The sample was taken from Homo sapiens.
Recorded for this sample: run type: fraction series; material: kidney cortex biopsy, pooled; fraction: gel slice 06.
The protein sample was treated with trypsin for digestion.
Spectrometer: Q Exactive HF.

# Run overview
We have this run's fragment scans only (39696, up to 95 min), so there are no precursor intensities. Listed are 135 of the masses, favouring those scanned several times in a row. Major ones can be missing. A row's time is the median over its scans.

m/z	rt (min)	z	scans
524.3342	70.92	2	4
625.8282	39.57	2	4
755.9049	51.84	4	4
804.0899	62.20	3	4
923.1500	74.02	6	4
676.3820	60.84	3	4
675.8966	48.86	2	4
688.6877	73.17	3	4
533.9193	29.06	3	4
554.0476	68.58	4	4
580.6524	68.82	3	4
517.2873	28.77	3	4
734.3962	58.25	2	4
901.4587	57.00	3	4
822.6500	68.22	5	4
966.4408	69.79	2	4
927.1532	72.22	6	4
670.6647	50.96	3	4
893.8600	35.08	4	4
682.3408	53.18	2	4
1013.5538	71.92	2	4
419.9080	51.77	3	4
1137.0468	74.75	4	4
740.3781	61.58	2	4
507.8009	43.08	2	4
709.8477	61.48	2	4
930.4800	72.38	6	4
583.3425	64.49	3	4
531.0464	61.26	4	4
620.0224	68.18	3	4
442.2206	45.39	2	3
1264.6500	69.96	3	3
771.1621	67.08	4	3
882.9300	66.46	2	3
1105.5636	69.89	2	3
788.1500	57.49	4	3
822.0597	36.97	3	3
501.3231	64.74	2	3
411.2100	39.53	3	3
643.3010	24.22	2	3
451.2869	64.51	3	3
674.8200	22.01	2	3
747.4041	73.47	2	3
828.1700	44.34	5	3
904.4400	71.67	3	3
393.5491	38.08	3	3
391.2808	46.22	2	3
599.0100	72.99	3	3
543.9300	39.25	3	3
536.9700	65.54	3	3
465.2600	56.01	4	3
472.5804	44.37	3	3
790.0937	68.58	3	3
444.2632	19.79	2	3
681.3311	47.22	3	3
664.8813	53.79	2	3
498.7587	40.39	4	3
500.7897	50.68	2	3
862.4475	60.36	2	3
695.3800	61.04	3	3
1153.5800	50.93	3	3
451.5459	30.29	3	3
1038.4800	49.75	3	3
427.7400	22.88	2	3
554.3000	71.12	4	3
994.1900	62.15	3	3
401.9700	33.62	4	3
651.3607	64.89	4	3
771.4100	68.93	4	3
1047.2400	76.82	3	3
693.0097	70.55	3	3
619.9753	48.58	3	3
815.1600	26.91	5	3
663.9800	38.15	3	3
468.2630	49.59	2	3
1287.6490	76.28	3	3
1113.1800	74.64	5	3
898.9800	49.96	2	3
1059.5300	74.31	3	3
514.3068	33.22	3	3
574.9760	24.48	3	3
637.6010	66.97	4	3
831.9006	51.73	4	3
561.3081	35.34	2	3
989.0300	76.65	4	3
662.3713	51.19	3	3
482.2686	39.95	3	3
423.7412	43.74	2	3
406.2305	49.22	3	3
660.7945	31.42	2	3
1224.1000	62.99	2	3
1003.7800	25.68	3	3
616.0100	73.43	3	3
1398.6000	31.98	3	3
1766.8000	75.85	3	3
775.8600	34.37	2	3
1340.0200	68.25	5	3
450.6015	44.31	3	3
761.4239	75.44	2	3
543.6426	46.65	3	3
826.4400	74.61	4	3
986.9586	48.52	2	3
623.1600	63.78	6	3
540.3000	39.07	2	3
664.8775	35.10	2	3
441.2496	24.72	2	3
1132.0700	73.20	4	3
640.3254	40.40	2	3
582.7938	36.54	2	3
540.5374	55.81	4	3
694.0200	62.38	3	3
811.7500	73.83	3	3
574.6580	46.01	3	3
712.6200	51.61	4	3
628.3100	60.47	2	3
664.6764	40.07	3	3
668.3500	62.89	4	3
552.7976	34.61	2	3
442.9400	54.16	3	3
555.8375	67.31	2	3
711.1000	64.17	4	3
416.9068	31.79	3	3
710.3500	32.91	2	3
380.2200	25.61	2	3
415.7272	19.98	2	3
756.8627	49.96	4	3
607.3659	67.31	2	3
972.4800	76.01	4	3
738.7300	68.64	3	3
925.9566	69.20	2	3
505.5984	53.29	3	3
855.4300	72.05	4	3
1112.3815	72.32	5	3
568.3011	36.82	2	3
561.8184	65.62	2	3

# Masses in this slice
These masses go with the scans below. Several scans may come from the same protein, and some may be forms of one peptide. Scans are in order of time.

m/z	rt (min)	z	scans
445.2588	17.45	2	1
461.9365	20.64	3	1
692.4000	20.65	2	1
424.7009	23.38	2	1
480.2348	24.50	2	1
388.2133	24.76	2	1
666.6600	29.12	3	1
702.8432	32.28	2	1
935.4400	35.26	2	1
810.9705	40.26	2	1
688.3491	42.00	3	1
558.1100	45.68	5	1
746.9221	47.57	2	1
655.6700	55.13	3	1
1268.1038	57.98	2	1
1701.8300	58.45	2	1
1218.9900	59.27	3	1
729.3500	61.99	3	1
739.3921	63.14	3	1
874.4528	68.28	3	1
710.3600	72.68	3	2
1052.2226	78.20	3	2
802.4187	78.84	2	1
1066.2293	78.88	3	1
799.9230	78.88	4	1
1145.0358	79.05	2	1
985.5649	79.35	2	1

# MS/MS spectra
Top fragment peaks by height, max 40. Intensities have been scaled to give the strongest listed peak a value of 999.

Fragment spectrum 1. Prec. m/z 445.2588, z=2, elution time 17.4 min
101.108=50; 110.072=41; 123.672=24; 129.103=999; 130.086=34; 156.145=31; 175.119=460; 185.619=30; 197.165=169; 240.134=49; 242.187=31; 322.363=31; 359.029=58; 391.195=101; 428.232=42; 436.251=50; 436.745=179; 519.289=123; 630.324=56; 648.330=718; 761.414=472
Proposed peptide: KIEKTDR
Confidence: secure, 99%
Matched peaks: 101.11 a1+, 175.12 y1+, 242.19 b2+, 391.20 y3+, 436.25 parent-H2O++, 436.75 parent-NH3++, 519.29 y4+, 630.32 y5-H2O+, 648.33 y5+, 761.41 y6+

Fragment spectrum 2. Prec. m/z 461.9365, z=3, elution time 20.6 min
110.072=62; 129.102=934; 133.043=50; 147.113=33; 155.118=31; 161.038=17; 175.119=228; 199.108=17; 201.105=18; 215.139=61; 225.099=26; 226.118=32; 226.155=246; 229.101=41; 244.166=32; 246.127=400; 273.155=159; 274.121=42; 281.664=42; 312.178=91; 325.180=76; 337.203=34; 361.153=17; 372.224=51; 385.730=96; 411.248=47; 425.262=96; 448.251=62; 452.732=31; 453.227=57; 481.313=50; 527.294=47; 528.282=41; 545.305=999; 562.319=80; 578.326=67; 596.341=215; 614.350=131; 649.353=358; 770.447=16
Proposed peptide: ELKKDPKPSVSR
Confidence: probable, 90%
Matched peaks: 175.12 y1+, 215.14 a2+, 226.16 int. PK, 273.16 y5++, 337.20 y6++, 372.22 int. KKD, 385.73 y7++, 411.25 b7-H2O++, 448.25 y4+, 481.31 b4-H2O+, 527.29 y5-H2O+, 528.28 y5-NH3+, 545.31 y5+, 596.34 b5-H2O+, 614.35 b5+, 770.45 y7+

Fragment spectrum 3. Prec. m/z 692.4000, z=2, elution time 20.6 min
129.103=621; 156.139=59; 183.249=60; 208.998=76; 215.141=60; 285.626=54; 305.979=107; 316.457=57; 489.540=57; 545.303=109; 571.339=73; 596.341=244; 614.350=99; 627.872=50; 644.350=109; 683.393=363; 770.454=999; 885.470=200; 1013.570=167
The same neutral mass as scan 2, in a different charge state and at about the same time. Shared peaks include scan 2's b5+, y5+ and y7+.
Proposed peptide: ELKKDPKPSVSR
Confidence: secure, 99%
Matched peaks: 215.14 a2+, 545.30 y5+, 571.34 y10++, 596.34 b5-H2O+, 614.35 b5+, 627.87 y11++, 683.39 parent-H2O++, 770.45 y7+, 885.47 y8+, 1013.57 y9+

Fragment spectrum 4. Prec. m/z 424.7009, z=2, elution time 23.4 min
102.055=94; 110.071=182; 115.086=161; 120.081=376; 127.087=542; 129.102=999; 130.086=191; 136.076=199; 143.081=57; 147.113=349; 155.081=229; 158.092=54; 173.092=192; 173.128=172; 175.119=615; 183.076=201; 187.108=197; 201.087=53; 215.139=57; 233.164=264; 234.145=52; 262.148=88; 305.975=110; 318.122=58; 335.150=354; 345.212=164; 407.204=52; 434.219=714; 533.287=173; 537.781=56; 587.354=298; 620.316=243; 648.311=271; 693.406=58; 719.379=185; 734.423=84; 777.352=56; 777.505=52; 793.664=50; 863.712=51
Proposed peptide: EADVVC(+57.02)R
Confidence: secure, 99%
Matched peaks: 102.06 a1+, 158.09 y1-NH3+, 173.09 a2+, 175.12 y1+, 183.08 b2-H2O+, 201.09 b2+, 318.12 y2-NH3+, 335.15 y2+, 434.22 y3+, 533.29 y4+, 648.31 y5+

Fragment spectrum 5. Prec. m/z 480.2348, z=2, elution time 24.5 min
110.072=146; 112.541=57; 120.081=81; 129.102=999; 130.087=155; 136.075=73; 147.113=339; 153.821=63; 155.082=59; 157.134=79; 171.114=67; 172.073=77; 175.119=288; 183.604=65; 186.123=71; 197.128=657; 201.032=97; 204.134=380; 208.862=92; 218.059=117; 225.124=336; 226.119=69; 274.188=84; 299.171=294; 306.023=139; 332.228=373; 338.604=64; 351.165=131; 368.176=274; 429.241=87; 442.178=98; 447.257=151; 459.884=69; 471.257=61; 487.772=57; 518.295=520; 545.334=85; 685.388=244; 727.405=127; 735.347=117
Proposed peptide: (-17.03)-QLGC(+57.02)ADKGK
Confidence: secure, 99%
Matched peaks: 129.10 y1-H2O+, 130.09 y1-NH3+, 147.11 y1+, 171.11 int. LG, 186.12 y2-H2O+, 197.13 a2+, 204.13 y2+, 218.06 int. GC(+57.02), 225.12 b2+, 332.23 y3+, 368.18 y7++, 429.24 y4-H2O+, 442.18 b4+, 447.26 y4+, 518.30 y5+, 735.35 y7+

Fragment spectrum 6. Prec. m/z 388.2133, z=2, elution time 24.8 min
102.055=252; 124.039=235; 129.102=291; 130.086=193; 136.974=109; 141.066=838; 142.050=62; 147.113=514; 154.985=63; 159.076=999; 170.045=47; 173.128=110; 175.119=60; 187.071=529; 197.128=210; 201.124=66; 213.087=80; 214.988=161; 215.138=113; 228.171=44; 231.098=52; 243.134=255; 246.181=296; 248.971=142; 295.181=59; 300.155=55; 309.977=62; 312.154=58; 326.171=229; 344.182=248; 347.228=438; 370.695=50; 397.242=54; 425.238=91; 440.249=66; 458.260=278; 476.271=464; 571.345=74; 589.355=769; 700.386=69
Proposed peptide: GEIETVK
Confidence: secure, 99%
Matched peaks: 102.06 imm(E), 129.10 y1-H2O+, 130.09 y1-NH3+, 147.11 y1+, 159.08 a2+, 173.13 int. TV-CO, 187.07 b2+, 201.12 int. TV, 213.09 int. ET-H2O, 215.14 int. EI-CO, 228.17 y2-H2O+, 231.10 int. ET, 243.13 int. EI, 246.18 y2+, 295.18 y5++, 300.16 b3+, 326.17 int. IET-H2O, 344.18 int. IET, 347.23 y3+, 458.26 y4-H2O+, 476.27 y4+, 571.35 y5-H2O+, 589.36 y5+, 700.39 y6-H2O+

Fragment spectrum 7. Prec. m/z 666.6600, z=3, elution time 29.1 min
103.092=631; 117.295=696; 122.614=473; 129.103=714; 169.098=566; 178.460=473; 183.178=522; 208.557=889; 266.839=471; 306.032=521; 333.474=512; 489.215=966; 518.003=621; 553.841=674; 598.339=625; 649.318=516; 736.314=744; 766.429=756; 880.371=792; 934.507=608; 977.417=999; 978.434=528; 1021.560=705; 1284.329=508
Proposed peptide: KAVPMAPAPASPGSSNDSSAR
Confidence: probable, 90%
Matched peaks: 489.22 y10++, 598.34 b6+, 736.31 y7+, 766.43 b8+, 880.37 y9+, 934.51 b10+, 977.42 y10+, 1021.56 b11+

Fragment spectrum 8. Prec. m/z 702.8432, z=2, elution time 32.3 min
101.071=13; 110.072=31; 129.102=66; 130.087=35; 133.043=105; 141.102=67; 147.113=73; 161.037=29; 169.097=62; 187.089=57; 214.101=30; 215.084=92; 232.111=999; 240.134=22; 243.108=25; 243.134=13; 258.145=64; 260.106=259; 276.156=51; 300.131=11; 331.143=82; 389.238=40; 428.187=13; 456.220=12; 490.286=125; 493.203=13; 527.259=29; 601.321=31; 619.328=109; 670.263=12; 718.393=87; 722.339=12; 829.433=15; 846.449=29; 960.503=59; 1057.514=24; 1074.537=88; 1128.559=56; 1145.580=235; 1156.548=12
Proposed peptide: C(+57.02)VANNQVETLEK
Confidence: secure, 99%
Matched peaks: 101.07 imm(Q), 129.10 y1-H2O+, 130.09 y1-NH3+, 133.04 a1+, 147.11 y1+, 232.11 a2+, 243.11 int. NQ, 243.13 int. LE, 258.15 y2-H2O+, 260.11 b2+, 276.16 y2+, 300.13 int. ANN, 331.14 b3+, 389.24 y3+, 428.19 int. ANNQ, 456.22 int. NNQV, 490.29 y4+, 601.32 y5-H2O+, 619.33 y5+, 670.26 b6-NH3+, 718.39 y6+, 829.43 y7-NH3+, 846.45 y7+, 960.50 y8+, 1057.51 y9-NH3+, 1074.54 y9+, 1128.56 y10-NH3+, 1145.58 y10+

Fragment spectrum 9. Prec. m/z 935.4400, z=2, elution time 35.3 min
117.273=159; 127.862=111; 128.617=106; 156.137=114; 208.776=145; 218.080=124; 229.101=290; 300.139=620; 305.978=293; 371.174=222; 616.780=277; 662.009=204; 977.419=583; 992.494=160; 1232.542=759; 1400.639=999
Proposed peptide: AVPMAPAPASPGSSNDSSAR
Confidence: uncertain, 60%
Alternative assignments: other (uncertain, 40%)
Matched peaks: 229.10 int. PM, 300.14 int. PMA, 371.17 int. MAPA, 616.78 y13++, 977.42 y10+, 1232.54 y13+, 1400.64 y15+

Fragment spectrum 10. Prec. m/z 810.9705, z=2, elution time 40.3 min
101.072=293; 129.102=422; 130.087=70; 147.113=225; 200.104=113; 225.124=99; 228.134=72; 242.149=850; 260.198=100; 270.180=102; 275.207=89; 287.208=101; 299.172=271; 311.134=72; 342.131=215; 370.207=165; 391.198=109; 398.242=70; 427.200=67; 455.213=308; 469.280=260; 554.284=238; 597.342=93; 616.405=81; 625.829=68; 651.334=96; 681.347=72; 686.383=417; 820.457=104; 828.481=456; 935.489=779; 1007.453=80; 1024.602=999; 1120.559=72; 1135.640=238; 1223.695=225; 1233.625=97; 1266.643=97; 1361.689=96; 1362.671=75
Proposed peptide: VGLQAQPVPDEIVKK
Confidence: secure, 99%
Matched peaks: 101.07 imm(Q), 129.10 a2+, 130.09 y1-NH3+, 147.11 y1+, 270.18 b3+, 275.21 y2+, 299.17 int. GLQ, 342.13 int. PDE, 370.21 int. GLQA, 398.24 b4+, 455.21 int. PDEI, 469.28 b5+, 554.28 int. PDEIV, 597.34 b6+, 616.41 y5+, 651.33 int. PVPDEI, 828.48 y7+, 1024.60 y9+, 1135.64 y10-NH3+, 1223.70 y11+

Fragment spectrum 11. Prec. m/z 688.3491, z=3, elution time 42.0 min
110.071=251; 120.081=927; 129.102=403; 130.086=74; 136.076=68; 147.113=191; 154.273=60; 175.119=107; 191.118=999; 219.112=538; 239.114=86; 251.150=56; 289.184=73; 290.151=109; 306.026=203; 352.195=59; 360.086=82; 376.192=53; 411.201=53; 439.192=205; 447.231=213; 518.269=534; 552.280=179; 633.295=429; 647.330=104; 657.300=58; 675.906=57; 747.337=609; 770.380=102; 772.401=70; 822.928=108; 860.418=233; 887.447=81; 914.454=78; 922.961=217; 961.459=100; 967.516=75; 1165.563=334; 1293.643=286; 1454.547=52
Proposed peptide: AFAETHIKGFTLNDAANSR
Confidence: secure, 99%
Matched peaks: 110.07 imm(H), 120.08 imm(F), 175.12 y1+, 191.12 a2+, 219.11 b2+, 239.11 int. TH, 251.15 int. HI, 290.15 b3+, 352.20 int. THI, 376.19 y3+, 439.19 int. AETH, 447.23 y4+, 518.27 y5+, 633.30 y6+, 647.33 y12++, 657.30 b6+, 747.34 y7+, 770.38 b7+, 772.40 y14++, 822.93 y15++, 860.42 y8+, 887.45 y16++, 914.45 y17-NH3++, 922.96 y17++, 961.46 y9+, 1165.56 y11+, 1293.64 y12+

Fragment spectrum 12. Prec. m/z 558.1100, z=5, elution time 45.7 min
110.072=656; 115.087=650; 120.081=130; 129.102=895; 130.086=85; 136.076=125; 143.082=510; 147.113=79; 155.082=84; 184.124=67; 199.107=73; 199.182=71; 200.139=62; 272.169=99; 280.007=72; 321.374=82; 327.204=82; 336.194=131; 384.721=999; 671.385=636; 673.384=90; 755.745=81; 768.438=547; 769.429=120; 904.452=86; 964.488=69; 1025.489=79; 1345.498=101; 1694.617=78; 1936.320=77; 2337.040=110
Proposed peptide: AAATTPTKVYSEVHFTLAKPPSVVNR at M+2
Confidence: uncertain, 60%
Alternative assignments: other (uncertain, 40%)
Matched peaks: 110.07 imm(H), 115.09 a2+, 120.08 imm(F), 136.08 imm(Y), 143.08 b2+, 199.11 int. TP, 200.14 int. AK, 327.20 int. PTK, 336.19 y6++, 384.72 y7++, 671.39 y6+, 768.44 y7+

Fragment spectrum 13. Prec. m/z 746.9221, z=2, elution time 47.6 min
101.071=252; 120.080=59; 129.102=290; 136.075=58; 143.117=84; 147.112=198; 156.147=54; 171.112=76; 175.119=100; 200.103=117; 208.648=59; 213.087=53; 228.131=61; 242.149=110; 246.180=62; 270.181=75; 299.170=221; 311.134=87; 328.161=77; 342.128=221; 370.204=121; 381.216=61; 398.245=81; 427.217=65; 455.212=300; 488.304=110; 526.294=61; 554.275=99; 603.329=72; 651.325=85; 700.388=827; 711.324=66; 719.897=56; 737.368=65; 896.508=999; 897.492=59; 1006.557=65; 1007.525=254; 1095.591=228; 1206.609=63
Against scan 10, the neutral mass is about 128.10 Da lighter. The peaks in common include scan 10's b3+, b4+ and y1+. Moved by the same mass: that scan's y5+ to 488.30 (y4+ here), y7+ to 700.39 (y6+ here), y9+ to 896.51 (y8+ here), y11+ to 1095.59 (y10+ here).
Proposed peptide: VGLQAQPVPDEIVK
Confidence: secure, 99%
Matched peaks: 101.07 imm(Q), 129.10 a2+, 143.12 int. GL-CO, 147.11 y1+, 171.11 int. GL, 200.10 int. QA, 213.09 int. PD, 242.15 int. LQ, 246.18 y2+, 270.18 b3+, 299.17 int. GLQ, 328.16 int. QAQ, 342.13 int. PDE, 370.20 int. GLQA, 381.22 b4-NH3+, 398.25 b4+, 455.21 int. PDEI, 488.30 y4+, 554.28 int. PDEIV, 603.33 y5+, 700.39 y6+, 896.51 y8+, 1006.56 y9-H2O+, 1007.53 y9-NH3+, 1095.59 y10+, 1206.61 y11-NH3+

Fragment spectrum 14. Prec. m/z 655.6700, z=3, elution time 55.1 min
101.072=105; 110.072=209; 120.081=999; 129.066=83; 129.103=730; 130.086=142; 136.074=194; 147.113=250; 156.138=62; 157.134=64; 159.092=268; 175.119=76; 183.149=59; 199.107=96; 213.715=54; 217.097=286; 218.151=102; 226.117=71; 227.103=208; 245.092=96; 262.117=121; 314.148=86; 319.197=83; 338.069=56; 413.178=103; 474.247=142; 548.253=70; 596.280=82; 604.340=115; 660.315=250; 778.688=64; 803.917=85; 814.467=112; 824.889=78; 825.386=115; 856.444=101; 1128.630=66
Proposed peptide: FNPEWYKGEPIWVTAK
Confidence: secure, 99%
Matched peaks: 120.08 imm(F), 129.10 y1-H2O+, 130.09 y1-NH3+, 136.07 imm(Y), 147.11 y1+, 159.09 imm(W), 199.11 int. PE-CO, 218.15 y2+, 227.10 int. PE, 245.09 b2-NH3+, 262.12 b2+, 319.20 y3+, 413.18 int. PEW, 604.34 y5+, 803.92 y13++, 814.47 y7+, 1128.63 y10+

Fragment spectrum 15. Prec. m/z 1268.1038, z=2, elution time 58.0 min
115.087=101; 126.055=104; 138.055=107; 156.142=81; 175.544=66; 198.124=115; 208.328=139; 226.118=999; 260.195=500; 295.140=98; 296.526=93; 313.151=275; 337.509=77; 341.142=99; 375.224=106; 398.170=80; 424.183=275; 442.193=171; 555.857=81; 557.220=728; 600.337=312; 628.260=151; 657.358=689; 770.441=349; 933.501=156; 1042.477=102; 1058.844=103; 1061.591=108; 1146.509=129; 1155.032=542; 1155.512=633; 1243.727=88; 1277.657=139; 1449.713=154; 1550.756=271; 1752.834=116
Proposed peptide: (+42.01)-ALPQSEDAMTGDTDKYLGPQDLK
Confidence: secure, 99%
Matched peaks: 198.12 int. PQ-CO, 226.12 int. PQ, 260.20 y2+, 295.14 int. PQS-H2O, 313.15 int. PQS, 341.14 int. PQD, 375.22 y3+, 442.19 int. PQSE, 557.22 int. PQSED, 600.34 y5+, 628.26 int. PQSEDA, 657.36 y6+, 770.44 y7+, 933.50 y8+, 1042.48 y19++, 1061.59 y9+, 1146.51 y21-NH3++, 1155.03 y21++, 1277.66 y11+, 1449.71 y13+, 1550.76 y14+, 1752.83 y16+

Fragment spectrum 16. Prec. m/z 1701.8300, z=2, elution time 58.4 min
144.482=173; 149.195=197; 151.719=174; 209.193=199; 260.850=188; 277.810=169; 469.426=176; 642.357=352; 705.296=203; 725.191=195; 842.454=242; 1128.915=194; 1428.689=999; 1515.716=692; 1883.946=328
Proposed peptide: SSPGLYTSPGQDSLQPTAVSPPYGGDISPVSPSR at M+1
Confidence: uncertain, 55%
Alternative assignments: other (uncertain, 45%)
Matched peaks: 642.36 y6+, 1428.69 y14+, 1515.72 y15+, 1883.95 y19+

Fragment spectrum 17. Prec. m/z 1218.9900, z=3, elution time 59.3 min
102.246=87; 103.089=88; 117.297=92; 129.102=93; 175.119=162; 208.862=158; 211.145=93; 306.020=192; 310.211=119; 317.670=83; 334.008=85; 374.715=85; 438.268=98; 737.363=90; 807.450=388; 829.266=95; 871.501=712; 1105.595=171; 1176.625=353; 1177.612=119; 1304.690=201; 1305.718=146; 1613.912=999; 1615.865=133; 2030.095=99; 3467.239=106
Proposed peptide: IKQESNQIGPEGGILSSTTVPLVQASFPEGALTKR at M+2
Confidence: uncertain, 40%
Alternative assignments: IKQESN(+0.98)QIGPEGGILSSTTVPLVQASFPEGALTKR at M+1 (outside chance, 15%); other (uncertain, 45%)
Matched peaks, taking the likeliest candidate: 175.12 y1+, 211.15 int. PL, 310.21 int. VPL, 438.27 int. PLVQ, 807.45 y15++, 871.50 y8+, 1105.60 y10+, 1176.63 y11+, 1304.69 y12+, 1613.91 y15+

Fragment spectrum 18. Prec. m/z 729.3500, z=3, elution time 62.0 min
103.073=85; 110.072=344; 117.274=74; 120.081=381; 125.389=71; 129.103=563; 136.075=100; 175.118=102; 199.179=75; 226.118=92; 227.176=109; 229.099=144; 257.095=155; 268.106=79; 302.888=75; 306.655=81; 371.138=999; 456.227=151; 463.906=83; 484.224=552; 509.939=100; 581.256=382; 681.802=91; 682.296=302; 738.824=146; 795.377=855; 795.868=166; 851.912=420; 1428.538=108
Proposed peptide: C(+39.99)LNLILISDHGMEQGSC(+57.02)KK
Confidence: uncertain, 40%
Alternative assignments: other (uncertain, 60%)
Matched peaks: 110.07 imm(H), 129.10 y1-H2O+, 199.18 int. LI-CO, 227.18 int. LI, 229.10 a2+, 257.10 b2+, 371.14 b3+, 456.23 a4+, 484.22 b4+, 581.26 y10++, 682.30 y12++, 738.82 y13++, 795.38 y14++, 795.87 b14-NH3++, 851.91 y15++

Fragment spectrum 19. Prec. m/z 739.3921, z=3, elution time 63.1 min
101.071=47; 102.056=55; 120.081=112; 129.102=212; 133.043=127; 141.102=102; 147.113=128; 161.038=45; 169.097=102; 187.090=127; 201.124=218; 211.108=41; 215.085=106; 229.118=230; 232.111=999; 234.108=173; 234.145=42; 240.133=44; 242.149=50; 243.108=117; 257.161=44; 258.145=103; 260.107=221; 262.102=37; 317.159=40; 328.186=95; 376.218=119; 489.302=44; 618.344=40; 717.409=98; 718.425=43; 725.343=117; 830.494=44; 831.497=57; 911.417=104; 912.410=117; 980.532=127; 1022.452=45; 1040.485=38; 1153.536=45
Proposed peptide: C(+57.02)VANNQVETLEKLVELTQK
Confidence: probable, 90%
Matched peaks: 101.07 imm(Q), 102.06 imm(E), 129.10 y1-H2O+, 133.04 a1+, 147.11 y1+, 201.12 int. VE-CO, 211.11 int. VE-H2O, 229.12 int. VE, 232.11 a2+, 243.11 int. NQ, 257.16 y2-H2O+, 258.15 y2-NH3+, 260.11 b2+, 376.22 y3+, 489.30 y4+, 618.34 y5+, 717.41 y6+, 830.49 y7+

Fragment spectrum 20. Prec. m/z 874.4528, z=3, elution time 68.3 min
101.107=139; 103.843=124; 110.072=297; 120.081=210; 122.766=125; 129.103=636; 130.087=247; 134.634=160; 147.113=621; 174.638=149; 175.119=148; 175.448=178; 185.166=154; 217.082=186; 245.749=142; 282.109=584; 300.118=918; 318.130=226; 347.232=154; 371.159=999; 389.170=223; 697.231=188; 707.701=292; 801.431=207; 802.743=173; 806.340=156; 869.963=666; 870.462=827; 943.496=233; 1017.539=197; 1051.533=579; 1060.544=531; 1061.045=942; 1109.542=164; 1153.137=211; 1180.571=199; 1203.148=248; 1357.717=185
Proposed peptide: DTTALSFFHMLNGAALRGEIETVK
Confidence: probable, 90%
Matched peaks: 101.11 imm(K), 110.07 imm(H), 120.08 imm(F), 129.10 y1-H2O+, 130.09 y1-NH3+, 147.11 y1+, 217.08 b2+, 300.12 b3-H2O+, 318.13 b3+, 347.23 y3+, 371.16 b4-H2O+, 389.17 b4+, 801.43 y15++, 869.96 y16++, 870.46 y16++ M+1, 943.50 y17++, 1051.53 y19-H2O++, 1060.54 y19++, 1061.05 y19++ M+1, 1203.15 y22++, 1357.72 y13+

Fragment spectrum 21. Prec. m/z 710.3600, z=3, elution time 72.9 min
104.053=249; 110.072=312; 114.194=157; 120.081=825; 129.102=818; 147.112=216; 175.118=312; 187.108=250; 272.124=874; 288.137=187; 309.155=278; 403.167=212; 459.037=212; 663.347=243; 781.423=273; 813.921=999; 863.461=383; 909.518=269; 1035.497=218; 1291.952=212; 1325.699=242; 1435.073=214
Proposed peptide: VDGMVGMLMDGLKELNLHR at M+1
Confidence: probable, 90%
Matched peaks: 104.05 imm(M), 110.07 imm(H), 175.12 y1+, 187.11 a2+, 272.12 b3+, 288.14 int. GMV, 403.17 b4+, 663.35 y11++, 781.42 y6+, 813.92 y14++, 863.46 y15++, 909.52 y7+, 1325.70 y11+

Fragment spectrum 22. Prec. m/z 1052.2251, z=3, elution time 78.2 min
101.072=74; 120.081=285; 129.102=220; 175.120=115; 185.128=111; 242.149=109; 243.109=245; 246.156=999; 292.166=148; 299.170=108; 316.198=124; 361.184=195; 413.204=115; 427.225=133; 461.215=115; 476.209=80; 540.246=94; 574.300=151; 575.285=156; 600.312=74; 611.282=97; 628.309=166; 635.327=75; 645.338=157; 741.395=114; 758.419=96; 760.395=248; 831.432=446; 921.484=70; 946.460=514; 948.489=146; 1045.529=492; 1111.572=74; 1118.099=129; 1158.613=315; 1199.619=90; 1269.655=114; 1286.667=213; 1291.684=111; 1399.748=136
Proposed peptide: LANQFAIYKPVTDFFLQLVDAGKVDDAR
Confidence: secure, 99%
Matched peaks: 101.07 imm(Q), 120.08 imm(F), 175.12 y1+, 185.13 b2+, 242.15 int. LQ, 243.11 int. NQ, 246.16 y2+, 292.17 int. YK, 299.17 b3+, 361.18 y3+, 413.20 int. PVTD, 427.23 b4+, 461.22 int. ANQF, 476.21 y4+, 574.30 b5+, 575.29 y5+, 628.31 b6-NH3+, 635.33 y12-NH3++, 645.34 b6+, 741.40 b7-NH3+, 758.42 b7+, 760.40 y7+, 831.43 y8+, 921.48 b8+, 946.46 y9+, 1045.53 y10+, 1158.61 y11+, 1269.66 y12-NH3+, 1286.67 y12+, 1399.75 y13+

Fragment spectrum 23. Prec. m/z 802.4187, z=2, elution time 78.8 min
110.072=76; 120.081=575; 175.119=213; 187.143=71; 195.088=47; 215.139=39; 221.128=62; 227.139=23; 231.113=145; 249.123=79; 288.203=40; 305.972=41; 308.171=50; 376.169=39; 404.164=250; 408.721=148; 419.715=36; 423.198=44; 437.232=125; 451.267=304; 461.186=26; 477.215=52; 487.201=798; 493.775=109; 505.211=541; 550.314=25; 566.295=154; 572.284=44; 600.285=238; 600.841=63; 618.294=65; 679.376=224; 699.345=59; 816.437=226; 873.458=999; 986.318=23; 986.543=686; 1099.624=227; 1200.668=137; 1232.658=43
Proposed peptide: EHTHLLQSNQQLR
Confidence: probable, 85%
Alternative assignments: other (outside chance, 15%)
Matched peaks: 110.07 imm(H), 175.12 y1+, 288.20 y2+, 437.23 y7++, 487.20 b4-H2O+, 493.78 y8++, 505.21 b4+, 550.31 y9++, 600.29 b5-H2O+, 618.29 b5+, 873.46 y7+, 986.54 y8+, 1099.62 y9+

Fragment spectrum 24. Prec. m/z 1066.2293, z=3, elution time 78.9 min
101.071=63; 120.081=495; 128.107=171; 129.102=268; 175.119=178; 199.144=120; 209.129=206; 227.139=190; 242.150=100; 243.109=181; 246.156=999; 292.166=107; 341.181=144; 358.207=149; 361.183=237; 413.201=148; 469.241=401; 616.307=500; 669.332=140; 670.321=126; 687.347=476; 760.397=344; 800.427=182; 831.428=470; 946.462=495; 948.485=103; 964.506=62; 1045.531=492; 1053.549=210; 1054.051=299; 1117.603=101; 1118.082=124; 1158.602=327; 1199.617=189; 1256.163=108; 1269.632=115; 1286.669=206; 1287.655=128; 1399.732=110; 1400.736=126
Against scan 22, the neutral mass is about 42.01 Da heavier. The peaks in common include scan 22's y3+, y7+, y8+, y9+, y10+, y11+, y12+ and y13+. Moved by the same mass: that scan's b2+ to 227.14, b3+ to 341.18, b4+ to 469.24, b5+ to 616.31, b6+ to 687.35.
Proposed peptide: (+42.01)-LANQFAIYKPVTDFFLQLVDAGKVDDAR
Confidence: probable, 90%
Matched peaks: 101.07 imm(Q), 120.08 imm(F), 128.11 a1+, 175.12 y1+, 199.14 a2+, 209.13 b2-H2O+, 227.14 b2+, 242.15 int. LQ, 243.11 int. NQ, 246.16 y2+, 292.17 int. YK, 341.18 b3+, 361.18 y3+, 413.20 int. PVTD, 469.24 b4+, 616.31 b5+, 669.33 b6-H2O+, 670.32 b6-NH3+, 687.35 b6+, 760.40 y7+, 800.43 b7+, 831.43 y8+, 946.46 y9+, 1045.53 y10+, 1053.55 y19++, 1054.05 y19++ M+1, 1117.60 y20++, 1158.60 y11+, 1269.63 y12-NH3+, 1286.67 y12+, 1399.73 y13+, 1400.74 y13+ M+1

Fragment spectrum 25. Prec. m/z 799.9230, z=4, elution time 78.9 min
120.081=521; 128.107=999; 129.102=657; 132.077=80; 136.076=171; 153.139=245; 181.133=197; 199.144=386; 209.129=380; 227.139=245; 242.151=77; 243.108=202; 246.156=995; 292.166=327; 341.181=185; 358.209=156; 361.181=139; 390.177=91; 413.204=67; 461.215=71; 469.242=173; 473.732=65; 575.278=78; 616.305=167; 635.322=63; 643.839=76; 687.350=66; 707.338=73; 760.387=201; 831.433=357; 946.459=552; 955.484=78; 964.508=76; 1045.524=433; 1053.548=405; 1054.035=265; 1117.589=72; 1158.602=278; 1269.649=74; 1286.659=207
Same neutral mass as scan 24, in a different charge state and at about the same time. Recurring here: scan 24's y7+, y8+, y9+, y10+, y11+, y12+, y19++ and y20++.
Proposed peptide: (+42.01)-LANQFAIYKPVTDFFLQLVDAGKVDDAR
Confidence: probable, 85%
Alternative assignments: other (outside chance, 15%)
Matched peaks: 120.08 imm(F), 128.11 a1+, 136.08 imm(Y), 199.14 a2+, 209.13 b2-H2O+, 227.14 b2+, 242.15 int. LQ, 243.11 int. NQ, 246.16 y2+, 292.17 int. YK, 341.18 b3+, 361.18 y3+, 390.18 int. NQF, 413.20 int. PVTD, 461.22 int. ANQF, 469.24 b4+, 473.73 y9++, 575.28 y5+, 616.31 b5+, 635.32 y12-NH3++, 643.84 y12++, 687.35 b6+, 707.34 int. PVTDFF, 760.39 y7+, 831.43 y8+, 946.46 y9+, 955.48 y17++, 1045.52 y10+, 1053.55 y19++, 1117.59 y20++, 1158.60 y11+, 1269.65 y12-NH3+, 1286.66 y12+

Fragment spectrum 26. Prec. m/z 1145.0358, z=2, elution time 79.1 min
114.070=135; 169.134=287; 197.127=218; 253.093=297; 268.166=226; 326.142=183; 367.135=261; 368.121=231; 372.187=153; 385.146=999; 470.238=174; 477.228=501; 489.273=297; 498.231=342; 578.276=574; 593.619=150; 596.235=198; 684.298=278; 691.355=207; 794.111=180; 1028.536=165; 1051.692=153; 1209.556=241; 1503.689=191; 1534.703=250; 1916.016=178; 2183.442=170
Proposed peptide: (+42.01)-NNNIDAAIENIENMLTSENK
Confidence: outside chance, 35%
Alternative assignments: other (favoured, 65%)
Matched peaks: 253.09 b2-H2O+, 367.14 b3-H2O+, 368.12 b3-NH3+, 372.19 y3-H2O+, 385.15 b3+, 470.24 a4+, 477.23 y4+, 498.23 b4+, 578.28 y5+, 596.24 b5-NH3+, 684.30 b6+, 691.36 y6+

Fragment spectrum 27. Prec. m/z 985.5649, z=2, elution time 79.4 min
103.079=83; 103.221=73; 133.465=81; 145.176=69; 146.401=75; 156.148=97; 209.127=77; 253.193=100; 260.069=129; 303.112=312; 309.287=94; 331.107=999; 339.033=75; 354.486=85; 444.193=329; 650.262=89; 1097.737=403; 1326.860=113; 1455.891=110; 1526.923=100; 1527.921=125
Proposed peptide: (+42.01)-C(+57.02)GAIAEQTPILLLFLLR
Confidence: uncertain, 40%
Alternative assignments: other (uncertain, 60%)
Matched peaks: 260.07 b2+, 303.11 a3+, 331.11 b3+, 444.19 b4+, 1097.74 y9+, 1326.86 y11+, 1455.89 y12+, 1526.92 y13+, 1527.92 y13+ M+1

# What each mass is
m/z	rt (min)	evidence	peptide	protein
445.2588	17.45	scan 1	KIEKTDR	a variant or close relative of ANK3
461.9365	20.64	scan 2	ELKKDPKPSVSR	MAP1S
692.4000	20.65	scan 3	ELKKDPKPSVSR	MAP1S
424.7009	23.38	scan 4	EADVVC(+57.02)R	CD163
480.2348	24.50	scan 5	(-17.03)-QLGC(+57.02)ADKGK	CD163
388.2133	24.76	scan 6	GEIETVK	LRPPRC
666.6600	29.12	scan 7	KAVPMAPAPASPGSSNDSSAR	MAP1S
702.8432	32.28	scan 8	C(+57.02)VANNQVETLEK	LRPPRC
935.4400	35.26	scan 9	AVPMAPAPASPGSSNDSSAR (uncertain)	MAP1S, if the peptide is right
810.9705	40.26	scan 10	VGLQAQPVPDEIVKK	ANK3
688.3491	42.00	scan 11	AFAETHIKGFTLNDAANSR	LRPPRC
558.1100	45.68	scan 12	AAATTPTKVYSEVHFTLAKPPSVVNR at M+2 (uncertain)	SYNPO, if the peptide is right
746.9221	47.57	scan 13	VGLQAQPVPDEIVK	ANK3
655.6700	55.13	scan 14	FNPEWYKGEPIWVTAK	ENPP1
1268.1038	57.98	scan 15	(+42.01)-ALPQSEDAMTGDTDKYLGPQDLK	a variant or close relative of ANK3
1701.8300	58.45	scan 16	SSPGLYTSPGQDSLQPTAVSPPYGGDISPVSPSR at M+1 (uncertain)	SYNPO, if the peptide is right
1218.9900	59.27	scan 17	IKQESNQIGPEGGILSSTTVPLVQASFPEGALTKR at M+2 (only a guess)	ANK3, if the peptide is right
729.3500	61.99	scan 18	C(+39.99)LNLILISDHGMEQGSC(+57.02)KK (only a guess)	ENPP1, if the peptide is right
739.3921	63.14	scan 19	C(+57.02)VANNQVETLEKLVELTQK	LRPPRC
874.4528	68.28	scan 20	DTTALSFFHMLNGAALRGEIETVK	LRPPRC
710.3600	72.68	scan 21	VDGMVGMLMDGLKELNLHR at M+1	ENPP1
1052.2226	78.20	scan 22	LANQFAIYKPVTDFFLQLVDAGKVDDAR	LRPPRC
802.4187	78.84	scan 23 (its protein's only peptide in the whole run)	EHTHLLQSNQQLR	CEP164 (rests on one peptide)
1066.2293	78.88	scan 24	(+42.01)-LANQFAIYKPVTDFFLQLVDAGKVDDAR	LRPPRC
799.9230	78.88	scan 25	(+42.01)-LANQFAIYKPVTDFFLQLVDAGKVDDAR	LRPPRC
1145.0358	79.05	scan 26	(+42.01)-NNNIDAAIENIENMLTSENK (only a guess)	LRPPRC, if the peptide is right
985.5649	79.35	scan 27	(+42.01)-C(+57.02)GAIAEQTPILLLFLLR (only a guess)	LRPPRC, if the peptide is right

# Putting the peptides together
- Scans 1, 10, 13 and 15: 4 peptides of Ankyrin-3 (ANK3, Q12955) or of its close relatives. Scan 17 may belong here too.
- Scans 2, 3 and 7: 2 peptides of Microtubule-associated protein 1S (MAP1S, Q66K74). These scans cover residues 524-535 and 749-769 of its 1059 residues. Scan 9 may belong here too.
- Scans 4 and 5: 2 peptides of Scavenger receptor cysteine-rich type 1 protein M130 (CD163, Q86VB7). These scans cover residues 406-412 and 866-874 of its 1156 residues.
- Scans 6, 8, 11, 19, 20, 22, 24 and 25: 6 peptides of Leucine-rich PPR motif-containing protein, mitochondrial (LRPPRC, P42704). These scans cover residues 783-806, 930-948, 1091-1109 and 1244-1271 of its 1394 residues. Scans 26 and 27 may belong here too.
- Scans 14 and 21: 2 peptides of Ectonucleotide pyrophosphatase/phosphodiesterase family member 1 (ENPP1, P22413). These scans cover residues 296-311 and 396-414 of its 925 residues. Scan 18 may belong here too.